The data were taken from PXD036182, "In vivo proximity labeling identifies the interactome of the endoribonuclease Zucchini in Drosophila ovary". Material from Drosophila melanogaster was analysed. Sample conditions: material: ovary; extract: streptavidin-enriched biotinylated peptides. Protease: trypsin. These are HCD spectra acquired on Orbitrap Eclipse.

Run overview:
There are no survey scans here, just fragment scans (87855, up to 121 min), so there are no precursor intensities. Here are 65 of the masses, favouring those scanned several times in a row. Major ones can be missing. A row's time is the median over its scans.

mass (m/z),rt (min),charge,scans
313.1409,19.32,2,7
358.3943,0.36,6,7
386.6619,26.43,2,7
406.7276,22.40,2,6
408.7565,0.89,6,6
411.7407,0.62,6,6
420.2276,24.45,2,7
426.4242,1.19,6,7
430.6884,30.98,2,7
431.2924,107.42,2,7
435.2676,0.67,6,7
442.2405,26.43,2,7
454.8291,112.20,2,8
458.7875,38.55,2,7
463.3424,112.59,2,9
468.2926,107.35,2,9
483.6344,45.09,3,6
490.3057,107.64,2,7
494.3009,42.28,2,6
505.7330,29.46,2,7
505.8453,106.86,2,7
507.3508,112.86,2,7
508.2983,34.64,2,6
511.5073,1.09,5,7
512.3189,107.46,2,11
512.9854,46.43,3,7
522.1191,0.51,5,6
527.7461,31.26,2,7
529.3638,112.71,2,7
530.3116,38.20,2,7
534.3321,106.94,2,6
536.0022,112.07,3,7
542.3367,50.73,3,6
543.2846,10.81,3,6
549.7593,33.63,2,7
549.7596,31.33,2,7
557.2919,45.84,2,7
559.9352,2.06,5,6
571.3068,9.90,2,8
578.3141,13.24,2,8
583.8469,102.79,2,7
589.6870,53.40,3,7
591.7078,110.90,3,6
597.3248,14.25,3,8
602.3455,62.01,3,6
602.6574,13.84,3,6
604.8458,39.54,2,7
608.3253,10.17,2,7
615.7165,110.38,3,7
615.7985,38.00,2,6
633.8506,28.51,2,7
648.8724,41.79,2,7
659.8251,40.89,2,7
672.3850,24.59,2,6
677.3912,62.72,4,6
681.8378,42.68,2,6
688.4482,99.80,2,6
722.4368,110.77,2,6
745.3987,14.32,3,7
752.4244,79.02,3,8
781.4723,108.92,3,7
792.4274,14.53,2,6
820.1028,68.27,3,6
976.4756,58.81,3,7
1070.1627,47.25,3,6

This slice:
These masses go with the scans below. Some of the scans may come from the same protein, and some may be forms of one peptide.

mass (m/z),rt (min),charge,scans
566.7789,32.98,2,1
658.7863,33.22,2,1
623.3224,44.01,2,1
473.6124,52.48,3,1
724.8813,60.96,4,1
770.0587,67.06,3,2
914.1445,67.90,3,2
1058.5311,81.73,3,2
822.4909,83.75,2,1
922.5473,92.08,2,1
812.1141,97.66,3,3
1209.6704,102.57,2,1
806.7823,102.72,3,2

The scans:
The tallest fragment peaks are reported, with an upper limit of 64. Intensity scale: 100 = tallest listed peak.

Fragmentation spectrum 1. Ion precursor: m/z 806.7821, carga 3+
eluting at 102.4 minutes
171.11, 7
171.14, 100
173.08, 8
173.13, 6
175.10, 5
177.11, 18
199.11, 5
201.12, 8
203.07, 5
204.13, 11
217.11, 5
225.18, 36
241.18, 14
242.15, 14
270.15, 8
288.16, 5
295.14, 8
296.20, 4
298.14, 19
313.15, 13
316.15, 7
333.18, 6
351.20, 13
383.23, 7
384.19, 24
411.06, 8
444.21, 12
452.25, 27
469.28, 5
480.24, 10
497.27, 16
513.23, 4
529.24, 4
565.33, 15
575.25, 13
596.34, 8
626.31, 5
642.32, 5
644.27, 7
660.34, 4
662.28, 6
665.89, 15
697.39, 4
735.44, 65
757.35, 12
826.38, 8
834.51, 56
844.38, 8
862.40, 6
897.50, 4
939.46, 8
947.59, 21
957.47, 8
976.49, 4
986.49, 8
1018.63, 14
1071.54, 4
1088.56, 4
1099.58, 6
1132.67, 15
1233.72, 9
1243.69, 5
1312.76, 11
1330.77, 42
Assigned peaks: y2 = 204.13, y3 = 351.20, y4 = 452.25, y5 = 565.33, y7 = 735.44, y8 = 834.51, y9 = 947.59, y10 = 1018.63, y11 = 1132.67, y12 = 1233.72, y13 = 1330.77, y13²⁺ = 665.89, b2 = 203.07, b3 = 316.15, b4 = 444.21, b5 = 575.25, b6 = 662.28, b8 = 862.40, b10 = 1088.56, y13-H2O = 1312.76, b3-H2O = 298.14, b6-H2O = 644.27, b7-H2O = 757.35, b8-H2O = 844.38, b9-H2O = 957.47, b10-NH3 = 1071.54, a3 = 288.16, int GL = 171.11, int SL-CO = 173.13, int PT = 199.11, int SL = 201.12, int LQ = 242.15, int PTN-H2O = 295.14, int PTN = 313.15, int PTNA = 384.19, int PTNAL = 497.27, int PTNALV = 596.34
ID: DSLQMSLSLLPTNALVGLITFGK
How sure: 0.99
Source protein: Protein transport protein SEC23 (Sec23, A0A0B4K5Z8)

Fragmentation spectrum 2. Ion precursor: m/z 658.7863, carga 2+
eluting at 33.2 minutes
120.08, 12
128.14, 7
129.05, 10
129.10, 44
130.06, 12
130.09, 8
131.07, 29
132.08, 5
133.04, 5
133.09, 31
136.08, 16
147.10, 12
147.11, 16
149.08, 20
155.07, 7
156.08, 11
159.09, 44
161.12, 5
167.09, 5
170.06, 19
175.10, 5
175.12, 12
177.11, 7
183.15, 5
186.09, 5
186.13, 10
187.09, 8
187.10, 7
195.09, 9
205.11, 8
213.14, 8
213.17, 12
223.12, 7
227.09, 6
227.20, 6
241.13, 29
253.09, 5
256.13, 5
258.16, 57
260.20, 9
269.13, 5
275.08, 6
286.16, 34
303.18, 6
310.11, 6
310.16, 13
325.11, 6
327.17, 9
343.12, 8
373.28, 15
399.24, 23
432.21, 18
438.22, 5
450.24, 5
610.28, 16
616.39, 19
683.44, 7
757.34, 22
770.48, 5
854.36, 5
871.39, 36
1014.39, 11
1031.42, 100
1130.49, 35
Assigned peaks: y1 = 175.12, y2 = 303.18, y3 = 450.24, y4 = 610.28, y5 = 757.34, y6 = 871.39, y7 = 1031.42, y8 = 1130.49, b2 = 286.16, b7 = 1014.39, y6-NH3 = 854.36, a2 = 258.16, int C(+57.02)N = 275.08, imm(F) = 120.08, imm(C(cam)) = 133.04, imm(W) = 159.09
ID: WVC(+57.02)NFC(+57.02)FQR
How sure: 0.99
Source protein: Protein transport protein SEC23 (Sec23, A0A0B4K5Z8)

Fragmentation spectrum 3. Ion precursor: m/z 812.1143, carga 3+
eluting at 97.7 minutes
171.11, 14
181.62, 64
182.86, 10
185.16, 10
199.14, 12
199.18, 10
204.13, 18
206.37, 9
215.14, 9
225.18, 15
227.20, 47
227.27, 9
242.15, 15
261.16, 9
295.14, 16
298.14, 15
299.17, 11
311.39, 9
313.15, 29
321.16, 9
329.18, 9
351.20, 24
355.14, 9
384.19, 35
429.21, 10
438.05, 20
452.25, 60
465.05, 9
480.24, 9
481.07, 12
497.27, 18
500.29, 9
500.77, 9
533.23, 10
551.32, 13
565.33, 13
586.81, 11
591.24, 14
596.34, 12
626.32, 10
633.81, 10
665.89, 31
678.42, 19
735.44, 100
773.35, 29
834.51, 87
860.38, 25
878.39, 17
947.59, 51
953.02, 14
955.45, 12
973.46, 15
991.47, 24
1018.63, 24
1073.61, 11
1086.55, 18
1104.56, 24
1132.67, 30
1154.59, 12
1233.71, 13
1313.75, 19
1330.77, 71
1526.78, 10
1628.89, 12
Relative to scan 1, this peptide measures about 16.00 Da heavier. Shared peaks include that scan's y7, y8, y9, y10, y11, y12, y13 and y13²⁺. Moved by the same mass: scan 1's b5 to 591.24, b8 to 878.39, b10 to 1104.56.
Assigned peaks: y2 = 204.13, y3 = 351.20, y4 = 452.25, y5 = 565.33, y6 = 678.42, y7 = 735.44, y8 = 834.51, y9 = 947.59, y10 = 1018.63, y11 = 1132.67, y12 = 1233.71, y13 = 1330.77, y13²⁺ = 665.89, b5 = 591.24, b8 = 878.39, b9 = 991.47, b10 = 1104.56, y13-NH3 = 1313.75, b3-H2O = 298.14, b7-H2O = 773.35, b8-H2O = 860.38, b9-H2O = 973.46, b10-H2O = 1086.55, int GL = 171.11, int IT = 215.14, int LQ = 242.15, int PTN-H2O = 295.14, int NAL = 299.17, int PTN = 313.15, int SLQ = 329.18, int PTNA = 384.19, int PTNAL = 497.27, int PTNALV = 596.34
ID: DSLQM(+15.99)SLSLLPTNALVGLITFGK
How sure: 0.99
Source protein: Protein transport protein SEC23 (Sec23, A0A0B4K5Z8)

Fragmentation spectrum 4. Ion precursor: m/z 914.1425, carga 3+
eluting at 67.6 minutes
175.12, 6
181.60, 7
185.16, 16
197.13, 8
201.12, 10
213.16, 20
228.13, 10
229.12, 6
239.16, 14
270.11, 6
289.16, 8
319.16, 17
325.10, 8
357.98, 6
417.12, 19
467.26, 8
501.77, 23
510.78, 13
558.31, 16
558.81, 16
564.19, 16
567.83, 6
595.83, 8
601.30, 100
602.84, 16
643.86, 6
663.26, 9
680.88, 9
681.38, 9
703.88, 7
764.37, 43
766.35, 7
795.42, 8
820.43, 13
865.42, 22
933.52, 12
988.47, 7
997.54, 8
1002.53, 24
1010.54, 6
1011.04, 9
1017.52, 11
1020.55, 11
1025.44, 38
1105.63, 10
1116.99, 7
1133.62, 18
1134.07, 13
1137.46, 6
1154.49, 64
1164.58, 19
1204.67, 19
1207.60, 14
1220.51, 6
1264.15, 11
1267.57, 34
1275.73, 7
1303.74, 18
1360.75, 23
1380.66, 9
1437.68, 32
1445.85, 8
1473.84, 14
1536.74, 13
Assigned peaks: y1 = 175.12, y3 = 289.16, y6 = 601.30, y7 = 764.37, y8 = 865.42, y9 = 1025.44, y10 = 1154.49, y11 = 1267.57, y12 = 1380.66, y13 = 1437.68, y14 = 1536.74, b8 = 820.43, b9 = 933.52, b9²⁺ = 467.26, b10 = 1020.55, b10²⁺ = 510.78, b11 = 1133.62, b12 = 1204.67, b12²⁺ = 602.84, b13 = 1303.74, b14 = 1360.75, b14²⁺ = 680.88, b15 = 1473.84, y10-NH3 = 1137.46, b10-H2O = 1002.53, b10-H2O²⁺ = 501.77, b11-H2O²⁺ = 558.31, b13-NH3²⁺ = 643.86, a11 = 1105.63, a15 = 1445.85, int LS = 201.12, int AVG = 228.13, b11-H2O²⁺ iso1 = 558.81, b14²⁺ iso1 = 681.38
ID: YLRSTGAALSIAVGLLEC(+57.02)TYPNTGGR
How sure: 0.99
Source protein: Protein transport protein SEC23 (Sec23, A0A0B4K5Z8)

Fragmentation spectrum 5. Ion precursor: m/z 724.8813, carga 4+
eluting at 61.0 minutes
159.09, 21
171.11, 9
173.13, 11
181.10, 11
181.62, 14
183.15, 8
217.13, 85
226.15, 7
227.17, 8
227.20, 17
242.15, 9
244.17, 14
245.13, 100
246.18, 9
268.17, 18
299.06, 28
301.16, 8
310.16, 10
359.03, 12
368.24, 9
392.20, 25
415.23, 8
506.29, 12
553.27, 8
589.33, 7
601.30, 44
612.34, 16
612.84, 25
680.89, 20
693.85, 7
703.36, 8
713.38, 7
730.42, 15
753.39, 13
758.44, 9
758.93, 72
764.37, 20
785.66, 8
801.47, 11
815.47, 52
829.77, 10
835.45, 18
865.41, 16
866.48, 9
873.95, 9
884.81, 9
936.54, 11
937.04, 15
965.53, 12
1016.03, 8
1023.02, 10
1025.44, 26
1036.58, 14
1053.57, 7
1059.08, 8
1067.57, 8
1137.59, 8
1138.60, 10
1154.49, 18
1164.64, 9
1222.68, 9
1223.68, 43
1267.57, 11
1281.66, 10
Against scan 4, this peptide measures about 156.09 Da heavier. The peaks in common include scan 4's y6, y7, y8, y9, y10 and y11. Moved by the same mass, divided by the ion's charge: scan 4's b12²⁺ to 680.89 (b13²⁺ here), b14²⁺ to 758.93 (b15²⁺ here).
Assigned peaks: y6 = 601.30, y6²⁺ = 301.16, y7 = 764.37, y8 = 865.41, y9 = 1025.44, y10 = 1154.49, y11 = 1267.57, b3²⁺ = 217.13, b13²⁺ = 680.89, b14²⁺ = 730.42, b15²⁺ = 758.93, b15³⁺ = 506.29, b16²⁺ = 815.47, b18²⁺ = 936.54, y20-H2O²⁺ = 1023.02, b18²⁺ iso1 = 937.04
ID: RYLRSTGAALSIAVGLLEC(+57.02)TYPNTGGR
How sure: 0.90
Source protein: Protein transport protein SEC23 (Sec23, A0A0B4K5Z8)

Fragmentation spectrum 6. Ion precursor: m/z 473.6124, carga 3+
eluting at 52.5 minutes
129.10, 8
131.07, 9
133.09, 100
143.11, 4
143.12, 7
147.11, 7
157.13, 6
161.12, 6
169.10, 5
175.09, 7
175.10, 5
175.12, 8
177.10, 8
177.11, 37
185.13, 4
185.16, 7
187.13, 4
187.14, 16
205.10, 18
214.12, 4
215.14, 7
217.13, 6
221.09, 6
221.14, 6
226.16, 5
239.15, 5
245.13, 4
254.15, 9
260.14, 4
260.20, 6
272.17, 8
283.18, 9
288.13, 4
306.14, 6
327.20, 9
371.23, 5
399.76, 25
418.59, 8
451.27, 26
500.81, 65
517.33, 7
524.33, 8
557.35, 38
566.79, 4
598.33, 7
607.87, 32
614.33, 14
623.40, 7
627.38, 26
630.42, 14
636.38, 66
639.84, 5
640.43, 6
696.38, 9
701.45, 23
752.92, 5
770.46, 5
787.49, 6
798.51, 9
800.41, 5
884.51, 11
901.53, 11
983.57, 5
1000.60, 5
Assigned peaks: y1 = 175.12, y2 = 272.17, y5 = 640.43, y6 = 787.49, y7 = 901.53, y7²⁺ = 451.27, y8 = 1000.60, y8²⁺ = 500.81, y9²⁺ = 557.35, y10²⁺ = 607.87, y11²⁺ = 636.38, b2 = 205.10, b3 = 306.14, y4-NH3 = 524.33, y5-NH3 = 623.40, y6-NH3 = 770.46, y7-NH3 = 884.51, y8-NH3 = 983.57, y11-H2O²⁺ = 627.38, b3-H2O = 288.13, b6-H2O = 614.33, a2 = 177.10, int TL-CO = 187.14, int VN = 214.12, int TL = 215.14, int LVN = 327.20, int GTLV = 371.23
ID: FGTLVNFVLRPR
How sure: 0.99
Source protein: Protein xmas (xmas, Q9U3V9)

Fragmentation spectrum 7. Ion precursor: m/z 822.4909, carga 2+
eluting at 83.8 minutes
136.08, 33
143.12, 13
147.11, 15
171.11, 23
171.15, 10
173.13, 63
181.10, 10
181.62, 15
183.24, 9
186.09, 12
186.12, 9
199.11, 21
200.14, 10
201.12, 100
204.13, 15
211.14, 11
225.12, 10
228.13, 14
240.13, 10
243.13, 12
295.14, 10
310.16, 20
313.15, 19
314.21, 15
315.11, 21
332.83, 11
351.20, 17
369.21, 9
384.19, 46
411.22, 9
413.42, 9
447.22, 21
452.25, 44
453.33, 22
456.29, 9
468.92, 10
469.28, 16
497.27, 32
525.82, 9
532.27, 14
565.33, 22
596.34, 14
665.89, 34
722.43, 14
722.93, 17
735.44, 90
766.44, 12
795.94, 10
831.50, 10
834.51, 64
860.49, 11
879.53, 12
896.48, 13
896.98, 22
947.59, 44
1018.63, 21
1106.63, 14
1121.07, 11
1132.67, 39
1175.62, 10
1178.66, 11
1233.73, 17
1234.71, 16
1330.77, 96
Against scan 1, the neutral mass is about 774.36 Da lighter. The peaks in common include scan 1's y7, y8, y9, y10, y11, y12, y13 and y13²⁺.
Assigned peaks: y1 = 147.11, y2 = 204.13, y3 = 351.20, y4 = 452.25, y5 = 565.33, y7 = 735.44, y8 = 834.51, y9 = 947.59, y10 = 1018.63, y11 = 1132.67, y12 = 1233.73, y13 = 1330.77, y13²⁺ = 665.89, y14²⁺ = 722.43, b2 = 201.12, b3 = 314.21, y2-H2O = 186.12, a2 = 173.13, int GL-CO = 143.12, int GL = 171.11, int PT-H2O = 181.10, int NA = 186.09, int PT = 199.11, int LP = 211.14, int PTN-H2O = 295.14, int PTN = 313.15, int PTNA = 384.19, int PTNAL = 497.27, int PTNALV = 596.34, y14²⁺ iso1 = 722.93
ID: SLLPTNALVGLITFGK
How sure: 0.99
Source protein: Protein transport protein SEC23 (Sec23, A0A0B4K5Z8)

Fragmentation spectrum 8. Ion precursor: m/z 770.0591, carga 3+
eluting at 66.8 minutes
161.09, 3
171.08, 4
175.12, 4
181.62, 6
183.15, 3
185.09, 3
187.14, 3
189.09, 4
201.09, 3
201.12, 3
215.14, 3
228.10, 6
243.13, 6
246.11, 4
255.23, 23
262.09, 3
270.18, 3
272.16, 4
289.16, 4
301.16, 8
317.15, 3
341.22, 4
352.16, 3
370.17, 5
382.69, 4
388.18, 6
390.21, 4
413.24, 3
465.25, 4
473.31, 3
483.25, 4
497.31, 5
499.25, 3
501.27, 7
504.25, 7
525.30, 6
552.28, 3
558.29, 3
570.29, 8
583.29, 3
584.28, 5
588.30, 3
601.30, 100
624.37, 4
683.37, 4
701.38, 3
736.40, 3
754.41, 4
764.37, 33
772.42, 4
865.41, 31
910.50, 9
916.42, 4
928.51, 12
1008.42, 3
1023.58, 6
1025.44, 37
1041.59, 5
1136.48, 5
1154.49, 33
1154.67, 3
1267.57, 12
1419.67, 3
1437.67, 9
Relative to scan 4, the neutral mass is about 432.25 Da lighter. Shared peaks include scan 4's y3, y6, y7, y8, y9, y10, y11 and y13. Shifted by that mass: scan 4's b8 to 388.18 (b5 here), b9 to 501.27 (b6 here), b10 to 588.30 (b7 here), b11 to 701.38 (b8 here), b12 to 772.42 (b9 here).
Assigned peaks: y1 = 175.12, y3 = 289.16, y4 = 390.21, y5 = 504.25, y6 = 601.30, y6²⁺ = 301.16, y7 = 764.37, y7²⁺ = 382.69, y8 = 865.41, y9 = 1025.44, y10 = 1154.49, y11 = 1267.57, y13 = 1437.67, b2 = 189.09, b3 = 246.11, b4 = 317.15, b5 = 388.18, b6 = 501.27, b7 = 588.30, b8 = 701.38, b9 = 772.42, b11 = 928.51, b12 = 1041.59, b13 = 1154.67, y6-H2O = 583.29, y6-NH3 = 584.28, y9-NH3 = 1008.42, y10-H2O = 1136.48, y13-H2O = 1419.67, b2-H2O = 171.08, b3-H2O = 228.10, b5-H2O = 370.17, b6-H2O = 483.25, b7-H2O = 570.29, b8-H2O = 683.37, b9-H2O = 754.41, b11-H2O = 910.50, b12-H2O = 1023.58, a2 = 161.09, int LS = 201.12, int LE-CO = 215.14, int LE = 243.13, int C(+57.02)T = 262.09, int VGL = 270.18, int ALS = 272.16, int IAVG = 341.22, int GLLE = 413.24
ID: STGAALSIAVGLLEC(+57.02)TYPNTGGR
How sure: 0.99
Source protein: Protein transport protein SEC23 (Sec23, A0A0B4K5Z8)

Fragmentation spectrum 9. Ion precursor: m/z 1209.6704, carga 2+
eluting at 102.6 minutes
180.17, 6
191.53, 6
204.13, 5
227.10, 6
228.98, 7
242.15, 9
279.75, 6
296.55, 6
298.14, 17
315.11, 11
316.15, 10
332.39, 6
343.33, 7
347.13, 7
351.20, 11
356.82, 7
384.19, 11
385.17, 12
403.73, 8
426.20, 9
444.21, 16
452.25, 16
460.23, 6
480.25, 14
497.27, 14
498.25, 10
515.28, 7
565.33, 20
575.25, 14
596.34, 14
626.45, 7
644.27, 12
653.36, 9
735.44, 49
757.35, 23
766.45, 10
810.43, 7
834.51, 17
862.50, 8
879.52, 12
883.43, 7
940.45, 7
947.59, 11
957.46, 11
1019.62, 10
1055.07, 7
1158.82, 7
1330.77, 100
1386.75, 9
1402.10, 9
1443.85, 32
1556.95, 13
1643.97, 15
The same neutral mass as scan 1, at another charge and at about the same time. Shared peaks include that scan's y2, y3, y4, y5, y7, y8, y9 and y13.
Assigned peaks: y2 = 204.13, y3 = 351.20, y4 = 452.25, y5 = 565.33, y7 = 735.44, y8 = 834.51, y9 = 947.59, y13 = 1330.77, y14 = 1443.85, y15 = 1556.95, y16 = 1643.97, b3 = 316.15, b4 = 444.21, b5 = 575.25, b3-H2O = 298.14, b4-H2O = 426.20, b6-H2O = 644.27, b7-H2O = 757.35, b9-H2O = 957.46, int LQ = 242.15, int QMS = 347.13, int PTNA = 384.19, int PTNAL = 497.27, int PTNALV = 596.34
ID: DSLQMSLSLLPTNALVGLITFGK
How sure: 0.99
Source protein: Protein transport protein SEC23 (Sec23, A0A0B4K5Z8)

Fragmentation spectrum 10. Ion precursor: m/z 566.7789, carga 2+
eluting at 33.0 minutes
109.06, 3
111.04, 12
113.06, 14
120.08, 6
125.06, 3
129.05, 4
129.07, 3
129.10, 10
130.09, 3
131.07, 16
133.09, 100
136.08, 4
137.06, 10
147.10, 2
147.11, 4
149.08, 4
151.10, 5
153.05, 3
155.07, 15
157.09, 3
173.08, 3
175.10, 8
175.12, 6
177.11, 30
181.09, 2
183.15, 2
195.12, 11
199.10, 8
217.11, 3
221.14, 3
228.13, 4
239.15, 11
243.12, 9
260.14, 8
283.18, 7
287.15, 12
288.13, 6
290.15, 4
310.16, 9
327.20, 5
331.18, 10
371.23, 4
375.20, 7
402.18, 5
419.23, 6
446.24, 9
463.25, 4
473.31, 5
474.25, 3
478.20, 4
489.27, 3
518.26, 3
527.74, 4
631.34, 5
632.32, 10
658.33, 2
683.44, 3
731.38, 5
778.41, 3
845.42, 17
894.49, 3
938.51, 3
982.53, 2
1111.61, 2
Assigned peaks: y1 = 175.12, y4 = 446.24, y5 = 632.32, y6 = 731.38, y7 = 845.42, b2 = 288.13, b3 = 402.18, y3-H2O = 331.18, a2 = 260.14
ID: TWNVWPSSR
How sure: 0.99
Source protein: Protein transport protein SEC23 (Sec23, A0A0B4K5Z8)

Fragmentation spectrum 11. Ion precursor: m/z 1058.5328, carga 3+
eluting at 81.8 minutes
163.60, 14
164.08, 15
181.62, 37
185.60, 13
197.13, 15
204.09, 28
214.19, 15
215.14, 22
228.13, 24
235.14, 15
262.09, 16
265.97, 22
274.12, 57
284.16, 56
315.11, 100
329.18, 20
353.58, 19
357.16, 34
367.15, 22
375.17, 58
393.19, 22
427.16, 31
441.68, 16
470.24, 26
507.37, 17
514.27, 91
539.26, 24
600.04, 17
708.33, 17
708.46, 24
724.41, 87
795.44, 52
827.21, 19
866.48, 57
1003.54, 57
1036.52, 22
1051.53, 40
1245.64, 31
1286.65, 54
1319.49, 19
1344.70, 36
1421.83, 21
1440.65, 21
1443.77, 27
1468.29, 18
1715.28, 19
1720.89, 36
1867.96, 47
Assigned peaks: y5 = 514.27, y7 = 724.41, y8 = 795.44, y9 = 866.48, y10 = 1003.54, y12 = 1245.64, y13 = 1344.70, y14 = 1443.77, y24²⁺ = 1286.65, b2 = 274.12, b3 = 375.17, b3-H2O = 357.16, b4-H2O = 470.24, int TL-H2O = 197.13, int TL = 215.14, int LN = 228.13, int C(+57.02)T = 262.09, int TLN = 329.18
ID: LC(+57.02)TLNPSSTVAYFFEVVNQHAAPIPQGGR
How sure: 0.90
Source protein: Protein transport protein SEC23 (Sec23, A0A0B4K5Z8)

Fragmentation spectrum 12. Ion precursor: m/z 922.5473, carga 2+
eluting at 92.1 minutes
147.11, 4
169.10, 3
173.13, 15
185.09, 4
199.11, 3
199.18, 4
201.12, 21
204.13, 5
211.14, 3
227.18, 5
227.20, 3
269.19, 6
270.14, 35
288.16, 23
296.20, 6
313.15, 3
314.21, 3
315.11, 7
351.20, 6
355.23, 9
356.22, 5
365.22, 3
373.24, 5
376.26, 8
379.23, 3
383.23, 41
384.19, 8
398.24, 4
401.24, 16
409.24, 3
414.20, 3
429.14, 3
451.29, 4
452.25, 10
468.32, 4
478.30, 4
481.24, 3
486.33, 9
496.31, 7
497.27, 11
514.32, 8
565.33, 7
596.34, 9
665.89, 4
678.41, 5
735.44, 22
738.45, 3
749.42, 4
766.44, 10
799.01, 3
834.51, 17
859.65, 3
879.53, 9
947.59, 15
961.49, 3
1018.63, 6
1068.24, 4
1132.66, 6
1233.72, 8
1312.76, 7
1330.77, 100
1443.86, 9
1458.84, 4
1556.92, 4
Against scan 7, the neutral mass is about 200.11 Da heavier. The peaks in common include that scan's y7, y8, y9, y10, y11, y12, y13 and y13²⁺. Moved by the same mass: scan 7's b3 to 514.32 (b5 here).
Assigned peaks: y1 = 147.11, y2 = 204.13, y3 = 351.20, y4 = 452.25, y5 = 565.33, y6 = 678.41, y7 = 735.44, y8 = 834.51, y9 = 947.59, y10 = 1018.63, y11 = 1132.66, y12 = 1233.72, y13 = 1330.77, y13²⁺ = 665.89, y14 = 1443.86, b2 = 201.12, b3 = 288.16, b4 = 401.24, b5 = 514.32, y13-H2O = 1312.76, b3-H2O = 270.14, b4-H2O = 383.23, b5-H2O = 496.31, a2 = 173.13, a4 = 373.24, a5 = 486.33, int PT = 199.11, int LL-CO = 199.18, int LP = 211.14, int LL = 227.18, int LSL-H2O = 296.20, int PTN = 313.15, int LSL = 314.21, int PTNA = 384.19, int NALV = 398.24, int PTNAL = 497.27, int PTNALV = 596.34
ID: SLSLLPTNALVGLITFGK
How sure: 0.99
Source protein: Protein transport protein SEC23 (Sec23, A0A0B4K5Z8)

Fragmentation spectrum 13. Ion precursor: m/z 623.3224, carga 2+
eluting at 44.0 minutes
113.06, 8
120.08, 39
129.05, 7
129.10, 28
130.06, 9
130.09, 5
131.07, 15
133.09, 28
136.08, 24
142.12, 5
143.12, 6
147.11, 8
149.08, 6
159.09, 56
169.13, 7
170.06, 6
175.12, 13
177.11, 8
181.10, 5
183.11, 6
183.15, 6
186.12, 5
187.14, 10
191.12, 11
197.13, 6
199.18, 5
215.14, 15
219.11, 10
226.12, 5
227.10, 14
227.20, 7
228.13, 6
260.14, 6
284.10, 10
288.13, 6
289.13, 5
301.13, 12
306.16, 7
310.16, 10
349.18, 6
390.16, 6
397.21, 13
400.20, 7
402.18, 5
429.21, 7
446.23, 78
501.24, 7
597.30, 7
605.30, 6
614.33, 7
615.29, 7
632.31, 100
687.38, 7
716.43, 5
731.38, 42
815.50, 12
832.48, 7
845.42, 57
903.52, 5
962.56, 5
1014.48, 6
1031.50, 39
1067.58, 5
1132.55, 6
Compared with scan 10, this peptide measures about 113.09 Da heavier. The peaks in common include that scan's y1, y4, y5, y6 and y7.
Assigned peaks: y1 = 175.12, y3 = 349.18, y4 = 446.23, y5 = 632.31, y6 = 731.38, y7 = 845.42, y8 = 1031.50, y9 = 1132.55, b2 = 215.14, b5 = 614.33, y4-NH3 = 429.21, y5-NH3 = 615.29, y8-NH3 = 1014.48, b2-H2O = 197.13, b5-NH3 = 597.30, a2 = 187.14, int TW-CO = 260.14, int TW = 288.13, int WN = 301.13, int WNV = 400.20, int TWN = 402.18, int TWNV = 501.24, imm(W) = 159.09
ID: LTWNVWPSSR
How sure: 0.99
Source protein: Protein transport protein SEC23 (Sec23, A0A0B4K5Z8)

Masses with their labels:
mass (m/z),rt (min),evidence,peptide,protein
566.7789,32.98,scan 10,TWNVWPSSR,Sec23
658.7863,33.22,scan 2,WVC(+57.02)NFC(+57.02)FQR,Sec23
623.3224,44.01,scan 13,LTWNVWPSSR,Sec23
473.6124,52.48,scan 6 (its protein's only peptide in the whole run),FGTLVNFVLRPR,xmas (rests on one peptide)
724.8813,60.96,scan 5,RYLRSTGAALSIAVGLLEC(+57.02)TYPNTGGR,Sec23
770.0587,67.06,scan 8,STGAALSIAVGLLEC(+57.02)TYPNTGGR,Sec23
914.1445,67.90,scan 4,YLRSTGAALSIAVGLLEC(+57.02)TYPNTGGR,Sec23
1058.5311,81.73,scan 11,LC(+57.02)TLNPSSTVAYFFEVVNQHAAPIPQGGR,Sec23
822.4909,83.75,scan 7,SLLPTNALVGLITFGK,Sec23
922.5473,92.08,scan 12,SLSLLPTNALVGLITFGK,Sec23
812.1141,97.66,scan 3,DSLQM(+15.99)SLSLLPTNALVGLITFGK,Sec23
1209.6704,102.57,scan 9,DSLQMSLSLLPTNALVGLITFGK,Sec23
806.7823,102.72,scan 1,DSLQMSLSLLPTNALVGLITFGK,Sec23

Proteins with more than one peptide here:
- Scans 1, 2, 3, 4, 5, 7, 8, 9, 10, 11, 12 and 13: 10 peptides of Protein transport protein SEC23 (Sec23, A0A0B4K5Z8). These scans cover residues 19-28, 83-91, 149-171, 267-293 and 456-484 of its 781 residues.